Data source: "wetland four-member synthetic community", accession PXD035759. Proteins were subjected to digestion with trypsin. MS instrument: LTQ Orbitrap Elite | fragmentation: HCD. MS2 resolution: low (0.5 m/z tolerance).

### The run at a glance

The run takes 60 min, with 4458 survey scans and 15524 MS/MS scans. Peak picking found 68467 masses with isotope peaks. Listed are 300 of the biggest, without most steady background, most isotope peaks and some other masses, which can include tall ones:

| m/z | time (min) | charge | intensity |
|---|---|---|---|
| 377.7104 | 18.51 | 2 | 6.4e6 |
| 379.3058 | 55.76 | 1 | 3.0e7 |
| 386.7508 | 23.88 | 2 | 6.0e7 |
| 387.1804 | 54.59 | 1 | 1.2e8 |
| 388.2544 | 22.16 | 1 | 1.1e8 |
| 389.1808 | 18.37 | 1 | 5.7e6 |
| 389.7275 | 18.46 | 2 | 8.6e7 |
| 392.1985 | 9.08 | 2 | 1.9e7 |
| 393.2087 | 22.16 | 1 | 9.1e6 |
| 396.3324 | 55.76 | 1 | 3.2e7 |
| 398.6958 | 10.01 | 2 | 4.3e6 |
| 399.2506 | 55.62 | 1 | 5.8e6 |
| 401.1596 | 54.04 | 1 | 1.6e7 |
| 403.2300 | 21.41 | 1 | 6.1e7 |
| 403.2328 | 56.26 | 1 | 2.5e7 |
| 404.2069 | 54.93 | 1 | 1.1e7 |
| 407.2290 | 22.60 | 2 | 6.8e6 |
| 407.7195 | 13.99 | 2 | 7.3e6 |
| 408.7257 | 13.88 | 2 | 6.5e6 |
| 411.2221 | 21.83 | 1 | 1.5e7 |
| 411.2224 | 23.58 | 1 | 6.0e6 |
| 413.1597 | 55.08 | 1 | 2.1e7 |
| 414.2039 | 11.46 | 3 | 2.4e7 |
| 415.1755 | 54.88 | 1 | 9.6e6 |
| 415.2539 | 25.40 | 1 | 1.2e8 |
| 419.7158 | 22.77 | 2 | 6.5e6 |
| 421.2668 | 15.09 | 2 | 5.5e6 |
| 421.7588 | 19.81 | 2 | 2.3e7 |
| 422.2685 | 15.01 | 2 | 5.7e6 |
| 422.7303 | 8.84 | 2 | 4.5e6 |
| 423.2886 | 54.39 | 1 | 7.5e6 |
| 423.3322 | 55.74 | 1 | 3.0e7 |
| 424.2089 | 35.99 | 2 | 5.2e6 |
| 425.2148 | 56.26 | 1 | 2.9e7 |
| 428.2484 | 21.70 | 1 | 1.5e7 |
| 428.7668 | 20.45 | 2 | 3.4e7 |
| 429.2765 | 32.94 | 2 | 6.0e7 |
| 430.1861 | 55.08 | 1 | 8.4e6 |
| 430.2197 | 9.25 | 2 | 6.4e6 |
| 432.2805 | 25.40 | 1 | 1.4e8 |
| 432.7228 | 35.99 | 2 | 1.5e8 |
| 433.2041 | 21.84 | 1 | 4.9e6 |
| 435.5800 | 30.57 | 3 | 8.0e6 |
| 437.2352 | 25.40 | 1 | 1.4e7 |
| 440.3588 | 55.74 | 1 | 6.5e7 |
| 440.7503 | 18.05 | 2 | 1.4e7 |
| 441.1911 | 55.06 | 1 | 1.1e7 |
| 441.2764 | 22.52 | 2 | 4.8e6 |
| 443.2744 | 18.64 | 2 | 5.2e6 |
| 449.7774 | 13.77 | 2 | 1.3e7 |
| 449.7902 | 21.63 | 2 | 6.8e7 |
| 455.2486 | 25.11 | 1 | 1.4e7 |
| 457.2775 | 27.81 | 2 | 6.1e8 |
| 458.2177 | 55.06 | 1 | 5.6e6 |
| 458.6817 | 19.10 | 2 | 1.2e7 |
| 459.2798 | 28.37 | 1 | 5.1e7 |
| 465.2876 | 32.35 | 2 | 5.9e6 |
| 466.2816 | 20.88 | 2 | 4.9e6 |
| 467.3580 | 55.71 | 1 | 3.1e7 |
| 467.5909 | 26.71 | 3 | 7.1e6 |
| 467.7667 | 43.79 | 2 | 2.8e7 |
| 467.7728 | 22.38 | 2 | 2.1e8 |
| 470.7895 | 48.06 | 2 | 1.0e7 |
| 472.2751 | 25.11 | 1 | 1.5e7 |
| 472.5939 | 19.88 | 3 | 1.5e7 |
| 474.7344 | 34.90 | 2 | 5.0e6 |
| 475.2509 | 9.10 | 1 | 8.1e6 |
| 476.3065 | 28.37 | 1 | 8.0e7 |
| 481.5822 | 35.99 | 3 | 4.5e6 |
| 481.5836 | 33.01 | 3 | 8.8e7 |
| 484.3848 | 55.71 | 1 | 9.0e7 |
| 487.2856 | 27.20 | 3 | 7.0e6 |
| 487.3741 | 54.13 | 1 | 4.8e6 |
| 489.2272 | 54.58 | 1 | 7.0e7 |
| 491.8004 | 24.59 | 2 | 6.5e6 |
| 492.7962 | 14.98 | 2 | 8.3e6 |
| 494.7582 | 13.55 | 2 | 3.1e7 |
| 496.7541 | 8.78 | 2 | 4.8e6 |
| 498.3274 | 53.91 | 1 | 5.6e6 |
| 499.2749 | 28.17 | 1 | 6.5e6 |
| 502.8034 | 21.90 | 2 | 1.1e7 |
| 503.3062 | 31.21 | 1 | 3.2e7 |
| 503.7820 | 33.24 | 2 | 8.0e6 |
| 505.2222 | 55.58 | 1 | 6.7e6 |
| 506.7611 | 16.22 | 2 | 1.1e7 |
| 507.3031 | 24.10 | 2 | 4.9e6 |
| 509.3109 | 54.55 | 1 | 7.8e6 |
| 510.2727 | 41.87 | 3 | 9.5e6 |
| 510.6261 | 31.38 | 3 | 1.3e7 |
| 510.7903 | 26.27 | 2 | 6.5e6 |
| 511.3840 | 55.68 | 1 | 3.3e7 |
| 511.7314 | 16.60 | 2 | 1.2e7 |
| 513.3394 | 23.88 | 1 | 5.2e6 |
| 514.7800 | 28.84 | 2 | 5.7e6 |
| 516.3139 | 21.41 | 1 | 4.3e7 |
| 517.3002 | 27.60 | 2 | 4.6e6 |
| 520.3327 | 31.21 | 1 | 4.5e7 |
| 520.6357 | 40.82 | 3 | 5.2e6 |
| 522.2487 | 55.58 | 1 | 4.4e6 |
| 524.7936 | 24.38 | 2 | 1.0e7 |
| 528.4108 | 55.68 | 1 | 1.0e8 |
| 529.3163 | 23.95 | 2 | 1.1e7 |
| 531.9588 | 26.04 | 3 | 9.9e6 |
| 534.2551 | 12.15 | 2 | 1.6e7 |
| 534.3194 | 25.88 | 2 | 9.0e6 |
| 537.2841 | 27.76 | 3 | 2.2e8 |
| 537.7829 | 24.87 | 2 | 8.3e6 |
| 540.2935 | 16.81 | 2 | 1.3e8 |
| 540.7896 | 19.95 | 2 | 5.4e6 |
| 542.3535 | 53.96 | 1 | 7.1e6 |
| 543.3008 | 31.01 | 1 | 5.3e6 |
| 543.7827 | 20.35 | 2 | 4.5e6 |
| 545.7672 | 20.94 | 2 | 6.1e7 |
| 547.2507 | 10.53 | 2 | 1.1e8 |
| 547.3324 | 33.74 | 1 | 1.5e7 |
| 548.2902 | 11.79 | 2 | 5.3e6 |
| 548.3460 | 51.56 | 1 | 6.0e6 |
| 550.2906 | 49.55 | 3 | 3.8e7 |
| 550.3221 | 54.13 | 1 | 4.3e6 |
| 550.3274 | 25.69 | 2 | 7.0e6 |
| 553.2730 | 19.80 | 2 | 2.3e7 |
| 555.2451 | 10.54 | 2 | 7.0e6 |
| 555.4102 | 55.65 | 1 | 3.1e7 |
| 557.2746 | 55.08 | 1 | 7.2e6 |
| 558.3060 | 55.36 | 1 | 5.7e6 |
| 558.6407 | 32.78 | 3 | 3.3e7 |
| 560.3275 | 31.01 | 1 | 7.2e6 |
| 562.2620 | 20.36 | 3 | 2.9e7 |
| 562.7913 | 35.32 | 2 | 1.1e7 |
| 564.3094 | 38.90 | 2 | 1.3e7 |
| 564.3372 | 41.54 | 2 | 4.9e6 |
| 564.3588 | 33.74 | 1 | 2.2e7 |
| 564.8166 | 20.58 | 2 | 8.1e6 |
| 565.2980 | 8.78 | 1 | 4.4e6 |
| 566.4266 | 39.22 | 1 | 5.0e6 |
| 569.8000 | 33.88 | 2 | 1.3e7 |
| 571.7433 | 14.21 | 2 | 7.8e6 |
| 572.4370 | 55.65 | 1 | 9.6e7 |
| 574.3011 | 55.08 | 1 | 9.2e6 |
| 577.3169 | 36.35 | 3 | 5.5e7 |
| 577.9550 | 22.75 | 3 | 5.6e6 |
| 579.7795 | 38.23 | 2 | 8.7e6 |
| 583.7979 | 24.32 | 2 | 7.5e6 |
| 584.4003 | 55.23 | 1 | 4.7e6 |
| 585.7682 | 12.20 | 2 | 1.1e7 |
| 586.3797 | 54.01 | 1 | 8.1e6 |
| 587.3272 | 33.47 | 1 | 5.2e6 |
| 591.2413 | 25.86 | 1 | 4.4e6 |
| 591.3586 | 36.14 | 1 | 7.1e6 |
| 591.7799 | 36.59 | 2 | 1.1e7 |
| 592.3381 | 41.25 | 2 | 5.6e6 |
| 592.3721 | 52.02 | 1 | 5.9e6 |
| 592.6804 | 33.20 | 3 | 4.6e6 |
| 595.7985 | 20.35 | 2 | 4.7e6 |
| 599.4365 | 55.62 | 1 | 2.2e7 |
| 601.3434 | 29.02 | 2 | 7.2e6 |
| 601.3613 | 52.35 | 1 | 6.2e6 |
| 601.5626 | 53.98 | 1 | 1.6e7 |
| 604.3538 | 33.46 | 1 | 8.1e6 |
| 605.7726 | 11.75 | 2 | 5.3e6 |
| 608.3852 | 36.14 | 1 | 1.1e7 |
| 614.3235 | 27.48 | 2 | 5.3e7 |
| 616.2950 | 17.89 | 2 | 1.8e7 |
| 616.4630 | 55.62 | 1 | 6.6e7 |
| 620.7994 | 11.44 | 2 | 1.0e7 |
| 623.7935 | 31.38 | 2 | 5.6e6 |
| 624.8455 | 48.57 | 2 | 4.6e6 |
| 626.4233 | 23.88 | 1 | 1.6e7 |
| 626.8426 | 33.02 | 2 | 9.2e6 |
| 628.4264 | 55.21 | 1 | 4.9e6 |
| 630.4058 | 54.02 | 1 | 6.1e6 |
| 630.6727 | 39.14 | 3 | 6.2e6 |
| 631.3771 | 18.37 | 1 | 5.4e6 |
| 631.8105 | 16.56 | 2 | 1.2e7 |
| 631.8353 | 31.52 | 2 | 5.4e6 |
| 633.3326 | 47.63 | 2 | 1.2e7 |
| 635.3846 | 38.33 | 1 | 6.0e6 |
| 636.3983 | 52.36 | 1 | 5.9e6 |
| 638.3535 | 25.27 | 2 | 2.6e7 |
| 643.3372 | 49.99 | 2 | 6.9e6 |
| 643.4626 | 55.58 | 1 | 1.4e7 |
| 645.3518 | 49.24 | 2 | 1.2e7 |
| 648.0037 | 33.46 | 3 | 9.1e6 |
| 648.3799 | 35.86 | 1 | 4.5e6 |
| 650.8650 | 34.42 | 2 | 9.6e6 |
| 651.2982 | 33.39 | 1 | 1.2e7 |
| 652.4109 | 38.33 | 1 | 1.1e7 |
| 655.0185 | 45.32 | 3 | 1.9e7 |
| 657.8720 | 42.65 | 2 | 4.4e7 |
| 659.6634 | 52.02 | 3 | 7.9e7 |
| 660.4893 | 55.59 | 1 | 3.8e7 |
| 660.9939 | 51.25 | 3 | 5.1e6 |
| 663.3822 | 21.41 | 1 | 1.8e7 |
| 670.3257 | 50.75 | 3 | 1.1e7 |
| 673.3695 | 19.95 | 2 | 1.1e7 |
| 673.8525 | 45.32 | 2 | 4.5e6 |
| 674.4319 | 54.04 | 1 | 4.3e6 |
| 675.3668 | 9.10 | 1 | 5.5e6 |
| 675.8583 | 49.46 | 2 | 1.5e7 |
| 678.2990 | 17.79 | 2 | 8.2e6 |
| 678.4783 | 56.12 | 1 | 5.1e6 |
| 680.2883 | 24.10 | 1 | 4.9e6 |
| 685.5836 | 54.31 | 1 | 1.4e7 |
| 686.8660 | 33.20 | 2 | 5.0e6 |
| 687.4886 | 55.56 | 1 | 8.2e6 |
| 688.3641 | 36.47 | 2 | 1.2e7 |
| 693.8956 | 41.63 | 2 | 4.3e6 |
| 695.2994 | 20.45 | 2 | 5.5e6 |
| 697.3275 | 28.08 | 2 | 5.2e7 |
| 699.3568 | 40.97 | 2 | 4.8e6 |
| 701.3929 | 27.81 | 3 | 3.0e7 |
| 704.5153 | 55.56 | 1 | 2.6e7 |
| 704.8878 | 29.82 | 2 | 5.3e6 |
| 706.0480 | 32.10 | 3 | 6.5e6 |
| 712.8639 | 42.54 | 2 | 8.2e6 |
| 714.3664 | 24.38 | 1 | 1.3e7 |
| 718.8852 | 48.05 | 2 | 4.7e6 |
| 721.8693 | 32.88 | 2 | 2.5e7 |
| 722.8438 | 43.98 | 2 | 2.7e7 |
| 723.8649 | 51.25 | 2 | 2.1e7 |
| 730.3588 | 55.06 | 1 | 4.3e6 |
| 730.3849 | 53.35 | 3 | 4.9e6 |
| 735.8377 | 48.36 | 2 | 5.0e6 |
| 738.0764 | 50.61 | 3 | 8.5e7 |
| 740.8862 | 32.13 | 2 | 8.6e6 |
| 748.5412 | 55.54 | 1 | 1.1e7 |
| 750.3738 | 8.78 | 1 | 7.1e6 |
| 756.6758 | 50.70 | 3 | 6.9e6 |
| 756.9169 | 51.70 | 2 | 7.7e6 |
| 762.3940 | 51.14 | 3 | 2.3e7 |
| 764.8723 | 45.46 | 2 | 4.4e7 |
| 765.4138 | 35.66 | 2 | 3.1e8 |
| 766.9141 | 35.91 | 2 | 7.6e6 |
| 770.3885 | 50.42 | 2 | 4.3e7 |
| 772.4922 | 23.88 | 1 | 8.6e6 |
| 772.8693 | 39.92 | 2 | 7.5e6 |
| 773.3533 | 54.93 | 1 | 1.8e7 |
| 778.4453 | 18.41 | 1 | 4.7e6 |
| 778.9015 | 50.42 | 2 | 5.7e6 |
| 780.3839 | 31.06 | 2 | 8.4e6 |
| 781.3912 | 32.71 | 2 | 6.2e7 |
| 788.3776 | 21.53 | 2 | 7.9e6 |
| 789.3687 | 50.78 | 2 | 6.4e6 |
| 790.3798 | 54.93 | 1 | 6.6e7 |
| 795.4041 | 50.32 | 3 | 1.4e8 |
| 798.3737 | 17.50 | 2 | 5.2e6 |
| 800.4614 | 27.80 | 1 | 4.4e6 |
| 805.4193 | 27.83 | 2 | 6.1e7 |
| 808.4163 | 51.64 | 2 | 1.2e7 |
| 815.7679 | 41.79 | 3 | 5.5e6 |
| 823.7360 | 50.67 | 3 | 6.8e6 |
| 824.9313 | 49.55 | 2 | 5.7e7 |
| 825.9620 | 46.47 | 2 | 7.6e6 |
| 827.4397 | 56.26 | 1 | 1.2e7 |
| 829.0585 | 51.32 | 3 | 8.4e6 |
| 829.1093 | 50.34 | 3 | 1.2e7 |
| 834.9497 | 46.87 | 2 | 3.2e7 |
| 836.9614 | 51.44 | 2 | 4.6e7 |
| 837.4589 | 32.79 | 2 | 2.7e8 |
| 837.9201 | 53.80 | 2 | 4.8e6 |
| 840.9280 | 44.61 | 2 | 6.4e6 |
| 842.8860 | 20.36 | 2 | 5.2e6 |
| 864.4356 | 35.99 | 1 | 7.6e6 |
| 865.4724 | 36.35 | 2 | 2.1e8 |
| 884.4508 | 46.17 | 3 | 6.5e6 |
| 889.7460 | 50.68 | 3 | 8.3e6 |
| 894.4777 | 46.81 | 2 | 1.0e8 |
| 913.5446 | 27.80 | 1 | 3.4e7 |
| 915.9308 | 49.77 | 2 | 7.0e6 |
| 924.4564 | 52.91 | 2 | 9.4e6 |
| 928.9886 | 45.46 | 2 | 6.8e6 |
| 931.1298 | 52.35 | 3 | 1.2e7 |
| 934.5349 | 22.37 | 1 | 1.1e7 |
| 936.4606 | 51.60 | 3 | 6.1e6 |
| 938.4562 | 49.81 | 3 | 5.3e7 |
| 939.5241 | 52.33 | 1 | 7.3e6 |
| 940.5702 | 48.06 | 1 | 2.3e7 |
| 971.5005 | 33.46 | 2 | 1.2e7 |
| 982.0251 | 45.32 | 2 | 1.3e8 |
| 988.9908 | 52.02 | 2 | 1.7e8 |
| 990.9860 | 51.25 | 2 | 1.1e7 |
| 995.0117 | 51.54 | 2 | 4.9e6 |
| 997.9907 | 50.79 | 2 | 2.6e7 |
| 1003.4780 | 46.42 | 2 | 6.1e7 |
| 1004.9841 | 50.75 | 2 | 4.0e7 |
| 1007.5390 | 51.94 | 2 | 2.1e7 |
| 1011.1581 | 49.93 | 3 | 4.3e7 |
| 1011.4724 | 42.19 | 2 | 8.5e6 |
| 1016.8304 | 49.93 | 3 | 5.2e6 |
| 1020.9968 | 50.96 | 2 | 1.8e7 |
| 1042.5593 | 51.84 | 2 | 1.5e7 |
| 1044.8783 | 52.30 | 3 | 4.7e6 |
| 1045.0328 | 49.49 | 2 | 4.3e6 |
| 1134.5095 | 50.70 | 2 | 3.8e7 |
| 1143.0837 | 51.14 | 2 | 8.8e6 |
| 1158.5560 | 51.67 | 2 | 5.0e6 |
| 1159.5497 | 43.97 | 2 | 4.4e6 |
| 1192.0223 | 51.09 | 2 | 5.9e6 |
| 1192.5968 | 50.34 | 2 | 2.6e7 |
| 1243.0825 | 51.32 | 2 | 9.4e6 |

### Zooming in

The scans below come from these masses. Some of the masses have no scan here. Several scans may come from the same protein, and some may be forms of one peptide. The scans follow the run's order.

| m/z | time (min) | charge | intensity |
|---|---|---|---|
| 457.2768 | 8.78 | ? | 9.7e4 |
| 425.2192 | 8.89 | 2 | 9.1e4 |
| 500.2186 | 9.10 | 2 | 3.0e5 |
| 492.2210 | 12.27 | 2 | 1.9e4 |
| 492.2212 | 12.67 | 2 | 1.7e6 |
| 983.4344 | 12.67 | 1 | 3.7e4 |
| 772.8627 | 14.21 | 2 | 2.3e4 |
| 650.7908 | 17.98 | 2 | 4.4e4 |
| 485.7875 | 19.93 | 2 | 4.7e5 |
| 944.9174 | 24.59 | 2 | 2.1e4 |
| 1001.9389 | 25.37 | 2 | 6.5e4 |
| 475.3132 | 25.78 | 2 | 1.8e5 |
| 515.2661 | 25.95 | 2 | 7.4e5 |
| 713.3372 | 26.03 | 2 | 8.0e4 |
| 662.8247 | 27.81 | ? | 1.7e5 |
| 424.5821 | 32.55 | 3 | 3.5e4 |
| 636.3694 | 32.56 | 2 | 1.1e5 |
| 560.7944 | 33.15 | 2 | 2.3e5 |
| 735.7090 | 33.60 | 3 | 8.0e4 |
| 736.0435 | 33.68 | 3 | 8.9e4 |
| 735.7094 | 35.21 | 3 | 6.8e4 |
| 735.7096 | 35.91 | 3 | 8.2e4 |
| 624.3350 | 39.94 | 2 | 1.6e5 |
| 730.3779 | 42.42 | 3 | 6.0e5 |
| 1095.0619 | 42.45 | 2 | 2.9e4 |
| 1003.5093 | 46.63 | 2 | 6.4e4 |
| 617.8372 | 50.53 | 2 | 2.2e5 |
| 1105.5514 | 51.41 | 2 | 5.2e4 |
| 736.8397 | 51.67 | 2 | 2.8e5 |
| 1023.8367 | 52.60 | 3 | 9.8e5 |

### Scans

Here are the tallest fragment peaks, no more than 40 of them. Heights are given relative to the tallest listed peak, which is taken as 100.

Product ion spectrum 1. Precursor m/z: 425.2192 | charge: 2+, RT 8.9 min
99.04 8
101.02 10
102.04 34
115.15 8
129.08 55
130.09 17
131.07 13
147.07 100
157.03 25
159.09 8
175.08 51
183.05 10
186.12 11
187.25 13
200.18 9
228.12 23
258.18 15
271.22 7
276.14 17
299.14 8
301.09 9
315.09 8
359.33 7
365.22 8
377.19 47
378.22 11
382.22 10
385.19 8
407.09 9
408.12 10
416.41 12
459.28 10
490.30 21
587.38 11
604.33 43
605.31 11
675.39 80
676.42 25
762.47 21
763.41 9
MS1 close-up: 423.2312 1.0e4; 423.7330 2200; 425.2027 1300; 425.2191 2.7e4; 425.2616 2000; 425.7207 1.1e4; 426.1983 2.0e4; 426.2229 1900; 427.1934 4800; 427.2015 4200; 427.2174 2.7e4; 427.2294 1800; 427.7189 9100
Marked peaks: 276.14 is y2, 377.19 is y3, 490.30 is y4, 604.33 is y5, 675.39 is y6, 762.47 is y7, 175.08 is b2, 129.08 is y1-H2O, 258.18 is y2-H2O, 359.33 is y3-H2O, 157.03 is b2-H2O, 228.12 is b3-H2O, 147.07 is y1 or a2, 416.41 is precursor-H2O²⁺, 378.22 is y3+i, 605.31 is y5+i, 676.42 is y6+i, 763.41 is y7+i
Candidate peptides: {"SSANITEK": 0.99}

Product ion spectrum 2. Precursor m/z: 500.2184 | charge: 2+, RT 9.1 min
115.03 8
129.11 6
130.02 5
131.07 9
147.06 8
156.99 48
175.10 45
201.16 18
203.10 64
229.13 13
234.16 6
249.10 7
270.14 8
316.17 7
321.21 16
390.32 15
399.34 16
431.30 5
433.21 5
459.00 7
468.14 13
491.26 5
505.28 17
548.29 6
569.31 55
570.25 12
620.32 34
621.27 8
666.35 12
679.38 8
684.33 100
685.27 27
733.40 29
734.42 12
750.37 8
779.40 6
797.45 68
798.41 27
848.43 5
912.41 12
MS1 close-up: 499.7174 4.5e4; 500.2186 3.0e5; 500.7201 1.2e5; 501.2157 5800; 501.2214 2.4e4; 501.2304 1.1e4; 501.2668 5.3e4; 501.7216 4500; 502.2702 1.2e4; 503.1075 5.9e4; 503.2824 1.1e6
Marked peaks: 147.06 is y1, 234.16 is y2, 321.21 is y3, 468.14 is y4, 569.31 is y5, 684.33 is y6, 797.45 is y7, 399.34 is y7²⁺, 912.41 is y8, 203.10 is b2, 316.17 is b3, 431.30 is b4, 679.38 is b6, 129.11 is y1-H2O, 666.35 is y6-H2O, 779.40 is y7-H2O, 390.32 is y7-H2O²⁺, 175.10 is a2, 491.26 is precursor-H2O²⁺, 570.25 is y5+i, 685.27 is y6+i, 798.41 is y7+i
Candidate peptides: {"SDLDTM(+15.99)SSK": 0.99}

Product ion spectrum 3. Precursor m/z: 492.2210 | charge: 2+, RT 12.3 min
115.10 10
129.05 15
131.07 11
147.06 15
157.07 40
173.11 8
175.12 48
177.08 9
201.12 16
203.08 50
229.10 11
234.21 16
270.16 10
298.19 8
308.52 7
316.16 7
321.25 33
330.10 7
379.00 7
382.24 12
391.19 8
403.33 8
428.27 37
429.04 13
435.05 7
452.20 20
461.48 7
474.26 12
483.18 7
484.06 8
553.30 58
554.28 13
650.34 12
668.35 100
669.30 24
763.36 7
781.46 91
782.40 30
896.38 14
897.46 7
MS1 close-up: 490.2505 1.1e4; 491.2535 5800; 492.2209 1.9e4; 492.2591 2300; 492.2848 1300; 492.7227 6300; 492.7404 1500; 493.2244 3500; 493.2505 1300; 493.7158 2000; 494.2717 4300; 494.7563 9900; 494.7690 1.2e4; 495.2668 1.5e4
Relative to scan 2, the neutral mass is about 15.99 Da lighter. Shared peaks include that scan's b2, b3, y1, y2 and y3. Moved by the same mass, divided by the ion's charge: scan 2's y4 to 452.20, y5 to 553.30, y6 to 668.35, y7 to 781.46, y7²⁺ to 391.19.
Marked peaks: 147.06 is y1, 234.21 is y2, 321.25 is y3, 452.20 is y4, 553.30 is y5, 668.35 is y6, 781.46 is y7, 391.19 is y7²⁺, 896.38 is y8, 203.08 is b2, 316.16 is b3, 129.05 is y1-H2O, 650.34 is y6-H2O, 763.36 is y7-H2O, 382.24 is y7-H2O²⁺, 298.19 is b3-H2O, 175.12 is a2, 403.33 is a4, 483.18 is precursor-H2O²⁺, 554.28 is y5+i, 669.30 is y6+i, 782.40 is y7+i, 897.46 is y8+i
Candidate peptides: {"SDLDTMSSK": 0.99}

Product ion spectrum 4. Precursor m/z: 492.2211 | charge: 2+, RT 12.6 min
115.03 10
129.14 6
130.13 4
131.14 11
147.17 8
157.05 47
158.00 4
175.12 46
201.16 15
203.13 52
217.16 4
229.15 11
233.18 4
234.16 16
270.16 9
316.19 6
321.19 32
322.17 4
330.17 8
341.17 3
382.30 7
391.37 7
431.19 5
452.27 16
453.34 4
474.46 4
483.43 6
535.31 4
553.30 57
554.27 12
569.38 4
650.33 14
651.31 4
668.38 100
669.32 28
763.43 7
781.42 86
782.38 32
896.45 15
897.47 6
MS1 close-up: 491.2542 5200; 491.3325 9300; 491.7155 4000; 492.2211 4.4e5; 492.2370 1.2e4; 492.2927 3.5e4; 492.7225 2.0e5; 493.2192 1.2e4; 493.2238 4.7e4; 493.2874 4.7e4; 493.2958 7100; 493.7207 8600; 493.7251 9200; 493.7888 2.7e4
The same precursor as scan 3 and at about the same time. The peaks in common include scan 3's y2, y3, y4, y5, y6, y7, y7²⁺ and y8.
Marked peaks: 147.17 is y1, 234.16 is y2, 321.19 is y3, 452.27 is y4, 553.30 is y5, 668.38 is y6, 781.42 is y7, 391.37 is y7²⁺, 896.45 is y8, 203.13 is b2, 316.19 is b3, 431.19 is b4, 129.14 is y1-H2O, 217.16 is y2-NH3, 535.31 is y5-H2O, 650.33 is y6-H2O, 763.43 is y7-H2O, 382.30 is y7-H2O²⁺, 175.12 is a2, 483.43 is precursor-H2O²⁺, 453.34 is y4+i, 554.27 is y5+i, 669.32 is y6+i, 782.38 is y7+i, 897.47 is y8+i
Candidate peptides: {"SDLDTMSSK": 0.99}

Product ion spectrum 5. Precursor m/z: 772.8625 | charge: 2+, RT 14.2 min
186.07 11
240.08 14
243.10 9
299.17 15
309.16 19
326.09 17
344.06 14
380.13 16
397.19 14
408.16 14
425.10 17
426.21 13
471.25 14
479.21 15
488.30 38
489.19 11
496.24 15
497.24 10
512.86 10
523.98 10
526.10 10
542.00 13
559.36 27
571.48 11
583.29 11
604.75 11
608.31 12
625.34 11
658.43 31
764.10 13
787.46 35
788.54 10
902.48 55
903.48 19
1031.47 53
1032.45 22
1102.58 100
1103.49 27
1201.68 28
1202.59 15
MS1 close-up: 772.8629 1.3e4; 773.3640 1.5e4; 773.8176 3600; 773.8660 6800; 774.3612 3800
Marked peaks: 488.30 is y4, 559.36 is y5, 658.43 is y6, 787.46 is y7, 902.48 is y8, 1031.47 is y9, 1102.58 is y10, 1201.68 is y11, 186.07 is b2, 243.10 is b3, 471.25 is y4-NH3, 496.24 is b6-H2O, 625.34 is b7-H2O, 764.10 is precursor-H2O²⁺, 489.19 is y4+i, 788.54 is y7+i, 903.48 is y8+i, 1032.45 is y9+i, 1103.49 is y10+i, 1202.59 is y11+i
Candidate peptides: {"ANGTVAEDEVAPSER": 0.99}

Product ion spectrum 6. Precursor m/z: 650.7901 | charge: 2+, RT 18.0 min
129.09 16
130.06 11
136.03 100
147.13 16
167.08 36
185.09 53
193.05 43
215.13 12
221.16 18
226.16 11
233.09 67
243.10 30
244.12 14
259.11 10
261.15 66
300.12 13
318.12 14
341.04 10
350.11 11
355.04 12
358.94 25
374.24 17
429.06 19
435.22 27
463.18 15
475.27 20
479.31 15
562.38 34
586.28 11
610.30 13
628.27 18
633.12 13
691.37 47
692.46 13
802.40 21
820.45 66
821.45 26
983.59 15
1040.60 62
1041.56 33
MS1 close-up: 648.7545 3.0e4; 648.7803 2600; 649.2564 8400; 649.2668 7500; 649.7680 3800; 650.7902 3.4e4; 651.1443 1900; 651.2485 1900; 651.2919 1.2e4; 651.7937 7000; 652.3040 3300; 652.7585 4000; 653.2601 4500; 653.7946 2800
Marked peaks: 147.13 is y1, 374.24 is y3, 475.27 is y4, 562.38 is y5, 691.37 is y6, 820.45 is y7, 983.59 is y8, 1040.60 is y9, 586.28 is y10²⁺, 318.12 is b3, 610.30 is b5, 129.09 is y1-H2O, 802.40 is y7-H2O, 243.10 is b2-H2O, 300.12 is b3-H2O, 463.18 is b4-H2O, 233.09 is a2, 261.15 is y2 or b2, 136.03 is Imm-Y, 692.46 is y6+i, 821.45 is y7+i, 1041.56 is y9+i
Candidate peptides: {"EMGYEESTINK": 0.99}

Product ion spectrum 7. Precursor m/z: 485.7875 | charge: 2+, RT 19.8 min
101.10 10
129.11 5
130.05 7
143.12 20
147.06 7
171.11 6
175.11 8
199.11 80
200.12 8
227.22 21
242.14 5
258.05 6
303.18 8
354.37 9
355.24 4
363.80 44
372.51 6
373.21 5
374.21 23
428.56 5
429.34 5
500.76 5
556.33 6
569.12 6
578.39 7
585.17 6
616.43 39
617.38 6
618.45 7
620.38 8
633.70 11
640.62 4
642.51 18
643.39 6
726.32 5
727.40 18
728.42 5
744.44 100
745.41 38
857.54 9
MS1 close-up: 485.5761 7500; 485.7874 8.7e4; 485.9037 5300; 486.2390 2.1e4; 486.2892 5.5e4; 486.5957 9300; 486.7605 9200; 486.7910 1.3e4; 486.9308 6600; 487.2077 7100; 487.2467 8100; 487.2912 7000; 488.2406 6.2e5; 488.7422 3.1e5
Marked peaks: 175.11 is y1, 303.18 is y2, 374.21 is y3, 616.43 is y5, 744.44 is y6, 857.54 is y7, 429.34 is y7²⁺, 227.22 is b2, 355.24 is b3, 727.40 is y6-NH3, 363.80 is y6-H2O²⁺, 199.11 is a2, 617.38 is y5+i, 728.42 is y6-NH3+i, 745.41 is y6+i
Candidate peptides: {"LIQELAQR": 0.99}

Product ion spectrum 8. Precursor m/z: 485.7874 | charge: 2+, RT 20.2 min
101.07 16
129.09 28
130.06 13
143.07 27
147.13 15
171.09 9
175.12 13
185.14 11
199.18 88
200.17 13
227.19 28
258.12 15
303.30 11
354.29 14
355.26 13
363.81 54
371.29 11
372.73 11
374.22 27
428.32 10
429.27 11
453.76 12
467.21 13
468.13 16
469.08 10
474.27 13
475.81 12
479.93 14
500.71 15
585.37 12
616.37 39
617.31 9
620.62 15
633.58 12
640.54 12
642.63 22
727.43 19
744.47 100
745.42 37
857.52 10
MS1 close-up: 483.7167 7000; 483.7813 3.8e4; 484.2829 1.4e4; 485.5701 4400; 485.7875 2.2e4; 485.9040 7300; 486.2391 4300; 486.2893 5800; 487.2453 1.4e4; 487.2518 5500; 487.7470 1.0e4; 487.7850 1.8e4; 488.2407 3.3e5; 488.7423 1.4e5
The same precursor as scan 7 and at about the same time. The peaks in common include scan 7's b3, y1, y2, y3, y5, y6, y7 and y7²⁺.
Marked peaks: 175.12 is y1, 303.30 is y2, 374.22 is y3, 616.37 is y5, 744.47 is y6, 372.73 is y6²⁺, 857.52 is y7, 429.27 is y7²⁺, 227.19 is b2, 355.26 is b3, 727.43 is y6-NH3, 363.81 is y6-H2O²⁺, 467.21 is b4-NH3, 199.18 is a2, 617.31 is y5+i, 745.42 is y6+i
Candidate peptides: {"LIQELAQR": 0.99}

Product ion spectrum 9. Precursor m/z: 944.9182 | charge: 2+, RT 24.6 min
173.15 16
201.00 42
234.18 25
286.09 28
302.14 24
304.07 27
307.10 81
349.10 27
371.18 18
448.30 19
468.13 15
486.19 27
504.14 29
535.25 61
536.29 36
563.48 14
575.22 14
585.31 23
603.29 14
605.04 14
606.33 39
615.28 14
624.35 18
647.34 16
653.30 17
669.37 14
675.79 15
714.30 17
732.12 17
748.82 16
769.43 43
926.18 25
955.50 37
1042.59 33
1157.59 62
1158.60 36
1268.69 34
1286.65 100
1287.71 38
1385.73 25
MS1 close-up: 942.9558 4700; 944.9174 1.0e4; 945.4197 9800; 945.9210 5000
Marked peaks: 234.18 is y2, 349.10 is y3, 448.30 is y4, 535.25 is y5, 606.33 is y6, 769.43 is y7, 955.50 is y9, 1042.59 is y10, 1157.59 is y11, 1286.65 is y12, 1385.73 is y13, 201.00 is b2, 302.14 is b3, 504.14 is b5, 603.29 is b6, 371.18 is b4-H2O, 486.19 is b5-H2O, 585.31 is b6-H2O, 714.30 is b7-H2O, 173.15 is a2, 575.22 is a6, 1158.60 is y11+i, 1287.71 is y12+i
Candidate peptides: {"AETSDVEN(+0.98)SSVYASVDSK": 0.99}

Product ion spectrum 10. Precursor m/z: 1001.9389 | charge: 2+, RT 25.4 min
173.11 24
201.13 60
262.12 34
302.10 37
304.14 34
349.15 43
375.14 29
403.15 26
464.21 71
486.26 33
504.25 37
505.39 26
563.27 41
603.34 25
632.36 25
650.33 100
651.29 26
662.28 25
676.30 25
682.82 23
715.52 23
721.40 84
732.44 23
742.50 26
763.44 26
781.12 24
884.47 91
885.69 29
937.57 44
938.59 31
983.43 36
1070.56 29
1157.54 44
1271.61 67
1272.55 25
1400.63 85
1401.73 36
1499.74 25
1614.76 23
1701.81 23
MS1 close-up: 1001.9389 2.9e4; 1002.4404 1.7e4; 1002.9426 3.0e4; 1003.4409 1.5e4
Against scan 9, the neutral mass is about 114.04 Da heavier. Recurring here: scan 9's b2, b3, b5 and b6. Shifted by that mass: scan 9's y11 to 1271.61 (y12 here), y12 to 1400.63 (y13 here), y13 to 1499.74 (y14 here).
Marked peaks: 262.12 is y2, 349.15 is y3, 464.21 is y4, 563.27 is y5, 650.33 is y6, 721.40 is y7, 884.47 is y8, 983.43 is y9, 1070.56 is y10, 1157.54 is y11, 1271.61 is y12, 1400.63 is y13, 1499.74 is y14, 1614.76 is y15, 1701.81 is y16, 201.13 is b2, 302.10 is b3, 504.25 is b5, 603.34 is b6, 732.44 is b7, 632.36 is y6-H2O, 486.26 is b5-H2O, 173.11 is a2, 651.29 is y6+i, 1272.55 is y12+i, 1401.73 is y13+i
Candidate peptides: {"AETSDVENSSVYASVDSKD": 0.99}

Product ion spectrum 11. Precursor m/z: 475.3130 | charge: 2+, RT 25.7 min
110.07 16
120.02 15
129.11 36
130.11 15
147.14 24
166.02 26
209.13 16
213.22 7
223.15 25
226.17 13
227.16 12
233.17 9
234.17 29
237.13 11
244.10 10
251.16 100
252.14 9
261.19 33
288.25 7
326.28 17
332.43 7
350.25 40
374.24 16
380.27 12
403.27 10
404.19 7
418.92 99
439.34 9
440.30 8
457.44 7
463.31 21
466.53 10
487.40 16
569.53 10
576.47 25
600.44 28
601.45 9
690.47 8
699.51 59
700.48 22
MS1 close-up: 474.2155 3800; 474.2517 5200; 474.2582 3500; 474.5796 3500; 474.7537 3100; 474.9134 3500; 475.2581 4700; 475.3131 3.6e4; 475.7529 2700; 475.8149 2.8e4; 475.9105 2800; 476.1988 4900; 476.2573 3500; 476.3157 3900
Marked peaks: 147.14 is y1, 261.19 is y2, 374.24 is y3, 487.40 is y4, 600.44 is y5, 699.51 is y6, 418.92 is y7²⁺, 251.16 is b2, 350.25 is b3, 463.31 is b4, 576.47 is b5, 129.11 is y1-H2O, 233.17 is b2-H2O, 332.43 is b3-H2O, 223.15 is a2, 244.10 is y4²⁺ or y2-NH3, 466.53 is precursor-H2O²⁺, 110.07 is Imm-H, 601.45 is y5+i, 700.48 is y6+i
Candidate peptides: {"LHVILINK": 0.99}

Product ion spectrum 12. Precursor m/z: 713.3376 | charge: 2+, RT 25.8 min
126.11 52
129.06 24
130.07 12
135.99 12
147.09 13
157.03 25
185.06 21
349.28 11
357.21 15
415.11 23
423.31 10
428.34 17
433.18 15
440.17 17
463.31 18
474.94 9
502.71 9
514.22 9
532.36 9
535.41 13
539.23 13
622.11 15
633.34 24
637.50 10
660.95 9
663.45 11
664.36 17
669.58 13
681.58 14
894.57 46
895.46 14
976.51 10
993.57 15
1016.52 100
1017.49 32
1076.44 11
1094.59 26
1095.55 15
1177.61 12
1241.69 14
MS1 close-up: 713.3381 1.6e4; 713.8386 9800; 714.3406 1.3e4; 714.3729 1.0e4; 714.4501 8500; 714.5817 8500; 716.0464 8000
Marked peaks: 147.09 is y1, 349.28 is y3, 463.31 is y4, 633.34 is y6, 894.57 is y8, 993.57 is y9, 1094.59 is y10, 1241.69 is y11, 185.06 is b2, 433.18 is b4, 532.36 is b5, 129.06 is y1-H2O, 976.51 is y9-NH3, 415.11 is b4-H2O, 514.22 is b5-H2O, 157.03 is a2, 895.46 is y8+i, 1095.55 is y10+i
Candidate peptides: {"SPM(+15.99)TVNFGINSDK": 0.99}

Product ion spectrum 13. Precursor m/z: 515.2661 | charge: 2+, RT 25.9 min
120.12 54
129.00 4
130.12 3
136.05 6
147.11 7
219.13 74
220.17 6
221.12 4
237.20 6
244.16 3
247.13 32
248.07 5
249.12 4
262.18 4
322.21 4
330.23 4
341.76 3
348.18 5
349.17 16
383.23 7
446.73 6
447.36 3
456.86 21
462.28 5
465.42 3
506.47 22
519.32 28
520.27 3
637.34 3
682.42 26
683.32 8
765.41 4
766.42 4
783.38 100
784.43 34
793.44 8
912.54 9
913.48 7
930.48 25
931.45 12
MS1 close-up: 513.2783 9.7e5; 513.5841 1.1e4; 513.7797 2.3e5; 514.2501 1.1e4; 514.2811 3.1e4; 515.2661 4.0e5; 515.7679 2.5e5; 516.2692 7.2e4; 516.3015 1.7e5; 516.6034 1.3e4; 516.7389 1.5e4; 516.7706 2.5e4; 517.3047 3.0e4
Marked peaks: 147.11 is y1, 262.18 is y2, 349.17 is y3, 462.28 is y4, 519.32 is y5, 682.42 is y6, 341.76 is y6²⁺, 783.38 is y7, 930.48 is y8, 247.13 is b2, 348.18 is b3, 244.16 is y2-H2O, 765.41 is y7-H2O, 383.23 is y7-H2O²⁺, 912.54 is y8-H2O, 456.86 is y8-H2O²⁺, 330.23 is b3-H2O, 219.13 is a2, 506.47 is precursor-H2O²⁺, 120.12 is Imm-F, 136.05 is Imm-Y, 520.27 is y5+i, 683.32 is y6+i, 784.43 is y7+i, 931.45 is y8+i
Candidate peptides: {"VFTYGLSDK": 0.99}

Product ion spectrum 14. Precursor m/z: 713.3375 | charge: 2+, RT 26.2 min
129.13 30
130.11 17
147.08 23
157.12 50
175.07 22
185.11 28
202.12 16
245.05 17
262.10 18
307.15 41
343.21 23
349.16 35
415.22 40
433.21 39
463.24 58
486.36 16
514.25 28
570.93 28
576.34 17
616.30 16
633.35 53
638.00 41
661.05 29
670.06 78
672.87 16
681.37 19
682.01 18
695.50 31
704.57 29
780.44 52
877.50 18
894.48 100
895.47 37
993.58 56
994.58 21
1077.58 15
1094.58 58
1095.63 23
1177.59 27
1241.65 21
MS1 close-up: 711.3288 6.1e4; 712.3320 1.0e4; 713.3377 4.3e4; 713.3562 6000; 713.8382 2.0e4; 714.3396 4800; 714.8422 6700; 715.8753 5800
The same precursor as scan 12 and at about the same time. Shared peaks include scan 12's y1, y3, y4, y6, y8, y9, y10 and y11.
Marked peaks: 147.08 is y1, 262.10 is y2, 349.16 is y3, 463.24 is y4, 576.34 is y5, 633.35 is y6, 780.44 is y7, 894.48 is y8, 993.58 is y9, 1094.58 is y10, 1241.65 is y11, 670.06 is y12²⁺, 185.11 is b2, 433.21 is b4, 1077.58 is b10, 129.13 is y1-H2O, 245.05 is y2-NH3, 616.30 is y6-NH3, 877.50 is y8-NH3, 661.05 is y12-H2O²⁺, 415.22 is b4-H2O, 514.25 is b5-H2O, 157.12 is a2, 704.57 is precursor-H2O²⁺, 895.47 is y8+i, 994.58 is y9+i, 1095.63 is y10+i
Candidate peptides: {"SPM(+15.99)TVNFGINSDK": 0.99}

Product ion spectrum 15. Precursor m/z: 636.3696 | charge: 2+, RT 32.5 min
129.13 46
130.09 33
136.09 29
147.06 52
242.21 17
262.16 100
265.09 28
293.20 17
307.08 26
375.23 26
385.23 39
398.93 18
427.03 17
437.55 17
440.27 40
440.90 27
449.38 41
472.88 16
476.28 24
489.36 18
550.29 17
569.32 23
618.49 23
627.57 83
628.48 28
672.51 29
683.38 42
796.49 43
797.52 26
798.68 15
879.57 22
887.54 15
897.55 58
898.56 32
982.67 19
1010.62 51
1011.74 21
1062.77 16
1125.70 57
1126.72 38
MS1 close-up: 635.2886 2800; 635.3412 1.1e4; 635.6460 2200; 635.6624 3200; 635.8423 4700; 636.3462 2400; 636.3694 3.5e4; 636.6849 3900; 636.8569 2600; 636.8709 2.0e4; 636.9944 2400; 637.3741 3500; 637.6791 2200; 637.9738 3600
Marked peaks: 147.06 is y1, 262.16 is y2, 375.23 is y3, 476.28 is y4, 887.54 is y8, 385.23 is b3, 569.32 is b5, 683.38 is b6, 796.49 is b7, 398.93 is b7²⁺, 897.55 is b8, 449.38 is b8²⁺, 1010.62 is b9, 1125.70 is b10, 879.57 is b8-H2O, 129.13 is a1, 242.21 is a2, 627.57 is precursor-H2O²⁺, 797.52 is b7+i, 898.56 is b8+i, 1011.74 is b9+i, 1126.72 is b10+i
Candidate peptides: {"RIDALNLTIDK": 0.99}

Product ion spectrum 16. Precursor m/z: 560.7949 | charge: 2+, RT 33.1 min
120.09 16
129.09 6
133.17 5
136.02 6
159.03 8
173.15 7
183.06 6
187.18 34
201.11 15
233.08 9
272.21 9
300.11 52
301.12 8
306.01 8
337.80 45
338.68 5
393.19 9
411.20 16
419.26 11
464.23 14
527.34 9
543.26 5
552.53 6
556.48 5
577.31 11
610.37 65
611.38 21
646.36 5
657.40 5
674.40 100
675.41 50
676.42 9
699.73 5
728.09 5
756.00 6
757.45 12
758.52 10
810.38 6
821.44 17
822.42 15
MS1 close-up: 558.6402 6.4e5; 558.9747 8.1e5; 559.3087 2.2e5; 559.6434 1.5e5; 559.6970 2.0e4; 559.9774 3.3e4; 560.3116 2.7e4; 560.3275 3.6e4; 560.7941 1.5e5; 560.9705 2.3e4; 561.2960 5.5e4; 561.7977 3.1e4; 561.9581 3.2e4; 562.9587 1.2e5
Marked peaks: 393.19 is y3, 464.23 is y4, 577.31 is y5, 674.40 is y6, 337.80 is y6²⁺, 821.44 is y7, 411.20 is y7²⁺, 187.18 is b2, 300.11 is b3, 657.40 is b6, 159.03 is a2, 272.21 is a3, 419.26 is a4, 120.09 is Imm-F, 675.41 is y6+i
Candidate peptides: {"GEIFPLAAM(+15.99)R": 0.99}

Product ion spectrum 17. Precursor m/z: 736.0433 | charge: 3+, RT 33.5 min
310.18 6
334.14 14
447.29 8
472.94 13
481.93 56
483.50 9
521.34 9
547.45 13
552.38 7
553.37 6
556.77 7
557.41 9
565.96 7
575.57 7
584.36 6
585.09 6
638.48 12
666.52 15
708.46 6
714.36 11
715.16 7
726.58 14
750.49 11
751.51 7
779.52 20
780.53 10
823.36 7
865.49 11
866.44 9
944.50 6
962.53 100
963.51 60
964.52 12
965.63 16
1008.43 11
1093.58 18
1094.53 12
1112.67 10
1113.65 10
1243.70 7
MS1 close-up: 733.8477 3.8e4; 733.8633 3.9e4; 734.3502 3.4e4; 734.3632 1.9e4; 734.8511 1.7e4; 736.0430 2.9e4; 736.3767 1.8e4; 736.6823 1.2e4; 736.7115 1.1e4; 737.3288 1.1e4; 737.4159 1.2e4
Marked peaks: 521.34 is y5, 750.49 is y7, 865.49 is y8, 962.53 is y9, 481.93 is y9²⁺, 1093.58 is y10, 547.45 is y10²⁺, 666.52 is b6, 779.52 is b7, 965.63 is b9, 483.50 is b9²⁺, 1112.67 is b10, 556.77 is b10²⁺, 1243.70 is b11, 944.50 is y9-H2O, 638.48 is a6, 780.53 is b7+i, 963.51 is y9+i, 1094.53 is y10+i
Candidate peptides: {"LDKPVIIGEM(+15.99)MPDTQSSSLK with an M+1 precursor": 0.90}

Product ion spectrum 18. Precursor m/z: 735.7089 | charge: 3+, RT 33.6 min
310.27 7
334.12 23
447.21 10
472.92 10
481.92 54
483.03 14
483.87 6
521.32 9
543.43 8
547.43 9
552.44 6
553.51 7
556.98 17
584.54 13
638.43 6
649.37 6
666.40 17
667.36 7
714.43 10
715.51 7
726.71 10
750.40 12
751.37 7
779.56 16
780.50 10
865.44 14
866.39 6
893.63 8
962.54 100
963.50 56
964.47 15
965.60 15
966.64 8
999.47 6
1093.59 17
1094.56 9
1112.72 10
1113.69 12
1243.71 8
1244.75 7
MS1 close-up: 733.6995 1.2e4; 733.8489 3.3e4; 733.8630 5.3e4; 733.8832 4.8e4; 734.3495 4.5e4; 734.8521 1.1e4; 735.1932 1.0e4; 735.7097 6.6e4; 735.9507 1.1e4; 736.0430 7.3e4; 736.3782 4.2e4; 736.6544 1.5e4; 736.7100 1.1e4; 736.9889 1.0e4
Marked peaks: 521.32 is y5, 649.37 is y6, 750.40 is y7, 865.44 is y8, 962.54 is y9, 481.92 is y9²⁺, 1093.59 is y10, 547.43 is y10²⁺, 553.51 is b5, 666.40 is b6, 779.56 is b7, 965.60 is b9, 1112.72 is b10, 556.98 is b10²⁺, 1243.71 is b11, 638.43 is a6, 667.36 is b6+i, 780.50 is b7+i, 866.39 is y8+i, 963.50 is y9+i, 966.64 is b9+i, 1094.56 is y10+i, 1244.75 is b11+i
Candidate peptides: {"LDKPVIIGEM(+15.99)MPDTQSSSLK": 0.98}

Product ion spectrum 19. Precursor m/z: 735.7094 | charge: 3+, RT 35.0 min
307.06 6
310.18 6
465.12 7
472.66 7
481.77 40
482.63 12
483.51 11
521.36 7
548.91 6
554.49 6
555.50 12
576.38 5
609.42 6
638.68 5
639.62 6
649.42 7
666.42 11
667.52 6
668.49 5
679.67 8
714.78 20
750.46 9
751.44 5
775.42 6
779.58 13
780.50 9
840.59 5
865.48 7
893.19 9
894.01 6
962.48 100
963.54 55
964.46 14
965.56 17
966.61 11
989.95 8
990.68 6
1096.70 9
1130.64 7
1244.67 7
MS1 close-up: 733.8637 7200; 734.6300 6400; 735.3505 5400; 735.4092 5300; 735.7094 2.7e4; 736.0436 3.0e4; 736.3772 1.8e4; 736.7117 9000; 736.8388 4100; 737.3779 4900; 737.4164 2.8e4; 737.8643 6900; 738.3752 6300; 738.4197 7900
Same precursor as scan 18. A modification may sit on another residue here, which would move the fragments between the two sites. Recurring here: scan 18's b6, b7, b9, y5, y7, y8, y9 and y9²⁺.
Marked peaks: 521.36 is y5, 750.46 is y7, 865.48 is y8, 962.48 is y9, 481.77 is y9²⁺, 555.50 is y10²⁺, 666.42 is b6, 779.58 is b7, 965.56 is b9, 1096.70 is b10, 548.91 is b10²⁺, 667.52 is b6+i, 751.44 is y7+i, 963.54 is y9+i, 966.61 is b9+i
Candidate peptides: {"LDKPVIIGEMM(+15.99)PDTQSSSLK": 0.85, "LDKPVIIGEM(+15.99)MPDTQSSSLK": 0.05}
Positional isomers that this scan does not fully resolve.

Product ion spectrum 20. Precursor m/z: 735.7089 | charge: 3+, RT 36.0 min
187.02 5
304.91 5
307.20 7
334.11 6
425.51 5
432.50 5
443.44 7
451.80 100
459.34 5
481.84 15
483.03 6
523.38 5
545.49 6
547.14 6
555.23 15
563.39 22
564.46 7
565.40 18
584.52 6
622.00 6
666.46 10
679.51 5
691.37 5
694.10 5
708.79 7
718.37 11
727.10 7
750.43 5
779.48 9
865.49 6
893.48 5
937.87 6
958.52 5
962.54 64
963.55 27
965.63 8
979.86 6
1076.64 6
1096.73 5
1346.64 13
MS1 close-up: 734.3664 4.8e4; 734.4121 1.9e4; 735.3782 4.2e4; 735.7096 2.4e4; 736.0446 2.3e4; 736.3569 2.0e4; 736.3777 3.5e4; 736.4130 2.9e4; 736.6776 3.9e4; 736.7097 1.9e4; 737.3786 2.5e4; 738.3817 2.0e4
The same precursor as scan 18, but 2 min later. A modification may sit on another residue here, which would move the fragments between the two sites. Recurring here: that scan's b6, b9, y7, y8, y9 and y9²⁺.
Marked peaks: 750.43 is y7, 865.49 is y8, 962.54 is y9, 481.84 is y9²⁺, 555.23 is y10²⁺, 666.46 is b6, 965.63 is b9, 1096.73 is b10, 963.55 is y9+i
Candidate peptides: {"LDKPVIIGEMM(+15.99)PDTQSSSLK": 0.80, "LDKPVIIGEM(+15.99)MPDTQSSSLK": 0.10}
Positional isomers that this scan does not fully resolve.

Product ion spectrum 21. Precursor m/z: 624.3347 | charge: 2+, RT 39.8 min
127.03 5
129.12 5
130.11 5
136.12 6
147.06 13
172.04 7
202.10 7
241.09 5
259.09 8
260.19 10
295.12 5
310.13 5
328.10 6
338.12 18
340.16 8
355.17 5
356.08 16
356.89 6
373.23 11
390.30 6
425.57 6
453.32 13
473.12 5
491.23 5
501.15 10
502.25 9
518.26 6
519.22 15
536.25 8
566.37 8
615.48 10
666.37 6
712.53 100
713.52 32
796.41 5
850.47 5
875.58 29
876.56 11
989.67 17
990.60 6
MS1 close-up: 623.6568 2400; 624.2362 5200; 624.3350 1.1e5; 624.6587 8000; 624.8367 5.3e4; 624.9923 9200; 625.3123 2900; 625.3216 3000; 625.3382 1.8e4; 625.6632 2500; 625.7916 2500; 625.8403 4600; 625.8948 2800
Marked peaks: 147.06 is y1, 260.19 is y2, 712.53 is y6, 875.58 is y7, 989.67 is y8, 172.04 is b3, 259.09 is b4, 536.25 is b6, 129.12 is y1-H2O, 241.09 is b4-H2O, 355.17 is b5-H2O, 356.08 is b5-NH3, 518.26 is b6-H2O, 519.22 is b6-NH3, 373.23 is b5 or y3, 136.12 is Imm-Y, 713.52 is y6+i, 876.56 is y7+i, 990.60 is y8+i
Candidate peptides: {"GGGSNYPLELLK": 0.99}

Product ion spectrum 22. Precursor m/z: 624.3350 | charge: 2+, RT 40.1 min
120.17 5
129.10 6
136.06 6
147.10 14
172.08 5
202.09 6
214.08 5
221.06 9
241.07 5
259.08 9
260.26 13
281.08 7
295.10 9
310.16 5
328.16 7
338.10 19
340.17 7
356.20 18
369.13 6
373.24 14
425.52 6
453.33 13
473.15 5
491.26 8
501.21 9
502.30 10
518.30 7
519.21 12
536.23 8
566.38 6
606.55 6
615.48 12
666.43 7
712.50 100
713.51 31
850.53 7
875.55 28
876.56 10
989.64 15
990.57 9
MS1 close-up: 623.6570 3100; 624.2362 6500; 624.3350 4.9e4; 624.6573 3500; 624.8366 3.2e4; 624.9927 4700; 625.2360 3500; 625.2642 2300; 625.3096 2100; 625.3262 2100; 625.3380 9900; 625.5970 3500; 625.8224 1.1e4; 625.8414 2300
The same precursor as scan 21 and at about the same time. The peaks in common include scan 21's b3, b4, b6, y1, y2, y6, y7 and y8.
Marked peaks: 147.10 is y1, 260.26 is y2, 502.30 is y4, 615.48 is y5, 712.50 is y6, 875.55 is y7, 989.64 is y8, 172.08 is b3, 259.08 is b4, 536.23 is b6, 129.10 is y1-H2O, 241.07 is b4-H2O, 518.30 is b6-H2O, 519.21 is b6-NH3, 356.20 is b5-NH3 or y3-NH3, 373.24 is b5 or y3, 136.06 is Imm-Y, 713.51 is y6+i, 876.56 is y7+i, 990.57 is y8+i
Candidate peptides: {"GGGSNYPLELLK": 0.99}

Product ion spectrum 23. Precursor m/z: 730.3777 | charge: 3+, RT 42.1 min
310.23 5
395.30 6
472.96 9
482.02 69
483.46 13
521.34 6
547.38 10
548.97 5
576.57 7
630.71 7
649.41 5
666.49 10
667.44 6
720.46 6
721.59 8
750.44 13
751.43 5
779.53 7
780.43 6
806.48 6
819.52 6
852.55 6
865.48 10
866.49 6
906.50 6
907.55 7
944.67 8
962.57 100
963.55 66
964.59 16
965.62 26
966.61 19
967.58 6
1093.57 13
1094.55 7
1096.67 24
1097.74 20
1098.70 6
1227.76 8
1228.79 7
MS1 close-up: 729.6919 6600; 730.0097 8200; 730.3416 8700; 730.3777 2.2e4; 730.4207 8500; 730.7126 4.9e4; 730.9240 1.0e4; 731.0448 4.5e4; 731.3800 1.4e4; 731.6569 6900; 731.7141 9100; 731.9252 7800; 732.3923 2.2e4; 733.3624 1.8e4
Against scan 18, the neutral mass is about 15.99 Da lighter. The peaks in common include that scan's b7, y5, y7, y8, y9, y9²⁺, y10 and y10²⁺. Shifted by that mass, divided by the ion's charge: scan 18's b10 to 1096.67, b10²⁺ to 548.97, b11 to 1227.76.
Marked peaks: 521.34 is y5, 750.44 is y7, 865.48 is y8, 962.57 is y9, 482.02 is y9²⁺, 1093.57 is y10, 547.38 is y10²⁺, 666.49 is b6, 779.53 is b7, 483.46 is b9²⁺, 1096.67 is b10, 548.97 is b10²⁺, 1227.76 is b11, 720.46 is b13²⁺, 965.62 is b9 or b18²⁺, 751.43 is y7+i, 866.49 is y8+i, 963.55 is y9+i, 1094.55 is y10+i, 1097.74 is b10+i, 1228.79 is b11+i
Candidate peptides: {"LDKPVIIGEMMPDTQSSSLK": 0.90}

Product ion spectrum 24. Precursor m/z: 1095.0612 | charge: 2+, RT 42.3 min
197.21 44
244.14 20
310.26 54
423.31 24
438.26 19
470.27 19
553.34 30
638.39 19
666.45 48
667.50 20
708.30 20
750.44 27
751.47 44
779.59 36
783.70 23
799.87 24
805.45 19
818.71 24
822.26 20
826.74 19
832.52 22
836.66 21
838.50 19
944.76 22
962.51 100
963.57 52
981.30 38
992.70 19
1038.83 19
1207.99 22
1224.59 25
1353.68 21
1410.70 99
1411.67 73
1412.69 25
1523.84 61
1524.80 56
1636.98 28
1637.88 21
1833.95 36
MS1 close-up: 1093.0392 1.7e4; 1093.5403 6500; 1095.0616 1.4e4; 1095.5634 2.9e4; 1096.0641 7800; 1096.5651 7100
The same neutral mass as scan 23, in a different charge state and at about the same time. Recurring here: that scan's b6, b7, y7 and y9.
Marked peaks: 750.44 is y7, 962.51 is y9, 1224.59 is y11, 1353.68 is y12, 1410.70 is y13, 1523.84 is y14, 1636.98 is y15, 981.30 is y18²⁺, 1038.83 is y19²⁺, 553.34 is b5, 666.45 is b6, 779.59 is b7, 836.66 is b8, 638.39 is a6, 751.47 is a7, 667.50 is b6+i, 963.57 is y9+i, 1411.67 is y13+i, 1524.80 is y14+i, 1637.88 is y15+i
Candidate peptides: {"LDKPVIIGEMMPDTQSSSLK": 0.90}

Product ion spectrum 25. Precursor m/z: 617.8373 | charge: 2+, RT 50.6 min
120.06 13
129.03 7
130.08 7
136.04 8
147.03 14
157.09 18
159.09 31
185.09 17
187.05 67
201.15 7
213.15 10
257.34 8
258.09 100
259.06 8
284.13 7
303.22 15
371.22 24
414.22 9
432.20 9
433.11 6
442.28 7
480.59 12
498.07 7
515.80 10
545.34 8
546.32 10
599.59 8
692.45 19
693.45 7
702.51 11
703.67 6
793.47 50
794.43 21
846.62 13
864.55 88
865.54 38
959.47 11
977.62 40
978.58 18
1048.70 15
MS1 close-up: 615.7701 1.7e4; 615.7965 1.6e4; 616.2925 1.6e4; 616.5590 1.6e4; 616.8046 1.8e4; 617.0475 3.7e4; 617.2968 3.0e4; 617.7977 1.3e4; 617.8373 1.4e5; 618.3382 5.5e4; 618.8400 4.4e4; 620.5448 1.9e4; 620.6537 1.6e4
Marked peaks: 147.03 is y1, 303.22 is y3, 432.20 is y4, 545.34 is y5, 692.45 is y6, 793.47 is y7, 864.55 is y8, 977.62 is y9, 1048.70 is y10, 187.05 is b2, 258.09 is b3, 371.22 is b4, 442.28 is b5, 129.03 is y1-H2O, 515.80 is y10-H2O²⁺, 159.09 is a2, 414.22 is a5 or y4-H2O, 120.06 is Imm-F, 693.45 is y6+i, 794.43 is y7+i, 865.54 is y8+i, 978.58 is y9+i
Candidate peptides: {"DAALATFLEGVK": 0.99}

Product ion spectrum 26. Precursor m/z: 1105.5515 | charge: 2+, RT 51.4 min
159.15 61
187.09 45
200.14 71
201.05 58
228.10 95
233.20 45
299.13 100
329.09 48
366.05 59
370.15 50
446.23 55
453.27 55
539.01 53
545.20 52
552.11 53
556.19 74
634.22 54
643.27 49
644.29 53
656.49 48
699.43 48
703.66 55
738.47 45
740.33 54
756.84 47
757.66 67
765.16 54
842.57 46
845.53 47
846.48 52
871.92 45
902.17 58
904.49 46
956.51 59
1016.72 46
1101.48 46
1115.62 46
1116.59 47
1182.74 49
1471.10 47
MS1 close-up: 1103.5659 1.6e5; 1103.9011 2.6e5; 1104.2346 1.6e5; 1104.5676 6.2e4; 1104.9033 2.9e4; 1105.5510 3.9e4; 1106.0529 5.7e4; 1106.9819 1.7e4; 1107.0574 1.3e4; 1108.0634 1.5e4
Marked peaks: none
Candidate peptides: not identified

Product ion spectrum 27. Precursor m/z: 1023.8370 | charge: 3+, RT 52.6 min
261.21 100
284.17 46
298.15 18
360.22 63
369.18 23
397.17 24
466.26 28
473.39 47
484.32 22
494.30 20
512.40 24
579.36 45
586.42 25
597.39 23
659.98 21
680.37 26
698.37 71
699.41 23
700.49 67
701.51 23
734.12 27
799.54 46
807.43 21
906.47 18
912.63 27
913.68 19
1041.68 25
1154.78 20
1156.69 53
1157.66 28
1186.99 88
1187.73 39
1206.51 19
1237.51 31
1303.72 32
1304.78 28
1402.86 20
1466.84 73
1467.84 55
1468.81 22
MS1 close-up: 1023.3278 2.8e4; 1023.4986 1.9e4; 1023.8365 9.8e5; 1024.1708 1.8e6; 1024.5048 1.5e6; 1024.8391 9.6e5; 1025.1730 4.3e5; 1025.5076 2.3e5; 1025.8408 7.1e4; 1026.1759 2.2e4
Marked peaks: 261.21 is y2, 360.22 is y3, 473.39 is y4, 586.42 is y5, 700.49 is y6, 799.54 is y7, 912.63 is y8, 1041.68 is y9, 1156.69 is y10, 1303.72 is y11, 1466.84 is y12, 734.12 is y12²⁺, 1186.99 is y20²⁺, 1237.51 is y21²⁺, 284.17 is b3, 397.17 is b4, 484.32 is b5, 597.39 is b6, 698.37 is b7, 466.26 is b5-H2O, 680.37 is b7-H2O, 369.18 is a4, 699.41 is b7+i, 701.51 is y6+i, 913.68 is y8+i, 1157.66 is y10+i, 1304.78 is y11+i, 1467.84 is y12+i
Candidate peptides: {"DAPLSLTPDTTDNYVYM(+15.99)DELVNLLVNK": 0.99}

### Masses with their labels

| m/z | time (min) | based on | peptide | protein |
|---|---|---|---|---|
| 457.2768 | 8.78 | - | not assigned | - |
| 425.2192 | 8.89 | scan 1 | SSANITEK | cellulase (B8I5Z5) |
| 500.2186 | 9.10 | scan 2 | SDLDTM(+15.99)SSK | cellulase (B8I7V8) |
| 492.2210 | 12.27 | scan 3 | SDLDTMSSK | cellulase (B8I7V8) |
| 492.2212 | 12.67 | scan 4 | SDLDTMSSK | cellulase (B8I7V8) |
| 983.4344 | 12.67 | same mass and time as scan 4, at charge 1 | SDLDTMSSK | cellulase (B8I7V8) |
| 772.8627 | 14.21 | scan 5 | ANGTVAEDEVAPSER | cellulase (B8I5Z5) |
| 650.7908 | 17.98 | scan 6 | EMGYEESTINK | recX |
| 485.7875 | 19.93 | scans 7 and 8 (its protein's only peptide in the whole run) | LIQELAQR | C_GCAxxG_C_C family protein (B8I540) (rests on one peptide) |
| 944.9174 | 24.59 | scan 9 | AETSDVEN(+0.98)SSVYASVDSK | cellulase (B8I5Z5) |
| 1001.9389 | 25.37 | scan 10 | AETSDVENSSVYASVDSKD | cellulase (B8I5Z5) |
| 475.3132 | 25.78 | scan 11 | LHVILINK | cellulase (B8I5Z5) |
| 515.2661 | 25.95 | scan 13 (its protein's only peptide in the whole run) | VFTYGLSDK | murE (rests on one peptide) |
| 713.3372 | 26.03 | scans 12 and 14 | SPM(+15.99)TVNFGINSDK | cellulase (B8I5Z5) |
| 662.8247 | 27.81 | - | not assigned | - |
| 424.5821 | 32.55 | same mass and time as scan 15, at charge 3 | RIDALNLTIDK | recX |
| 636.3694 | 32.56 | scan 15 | RIDALNLTIDK | recX |
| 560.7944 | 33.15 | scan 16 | GEIFPLAAM(+15.99)R | cellulase (B8I7V8) |
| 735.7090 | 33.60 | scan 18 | LDKPVIIGEM(+15.99)MPDTQSSSLK | cellulase (B8I7V8) |
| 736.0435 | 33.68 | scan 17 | LDKPVIIGEM(+15.99)MPDTQSSSLK with an M+1 precursor | cellulase (B8I7V8) |
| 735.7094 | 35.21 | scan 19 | LDKPVIIGEMM(+15.99)PDTQSSSLK (site uncertain) | cellulase (B8I7V8) |
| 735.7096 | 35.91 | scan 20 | LDKPVIIGEMM(+15.99)PDTQSSSLK (site uncertain) | cellulase (B8I7V8) |
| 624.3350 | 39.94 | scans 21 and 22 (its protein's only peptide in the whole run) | GGGSNYPLELLK | Oligopeptidase F (B8I285) (rests on one peptide) |
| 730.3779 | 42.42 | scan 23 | LDKPVIIGEMMPDTQSSSLK | cellulase (B8I7V8) |
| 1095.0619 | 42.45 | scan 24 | LDKPVIIGEMMPDTQSSSLK | cellulase (B8I7V8) |
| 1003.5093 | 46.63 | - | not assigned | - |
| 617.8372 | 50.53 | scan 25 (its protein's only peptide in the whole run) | DAALATFLEGVK | Ribosomal protein S1, putative (Q72C15) (rests on one peptide) |
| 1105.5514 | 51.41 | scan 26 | not assigned | - |
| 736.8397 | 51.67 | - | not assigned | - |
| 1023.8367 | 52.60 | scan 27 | DAPLSLTPDTTDNYVYM(+15.99)DELVNLLVNK | cellulase (B8I5Z5) |

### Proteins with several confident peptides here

- Scans 1, 5, 9, 10, 11, 12, 14 and 27: 7 peptides of cellulase (Ccel_0429, B8I5Z5). These scans cover residues 148-162, 171-197, 451-469, 473-480, 484-496 and 509-516 of its 861 residues.
- Scans 2, 3, 4, 16, 17, 18, 19, 20, 23 and 24: 3 peptides of cellulase (Ccel_0736, B8I7V8). These scans cover residues 144-152, 279-288 and 355-374 of its 424 residues.
- Scans 6 and 15: 2 peptides of Regulatory protein RecX (recX, B8I7D3). These scans cover residues 32-42 and 85-95 of its 217 residues.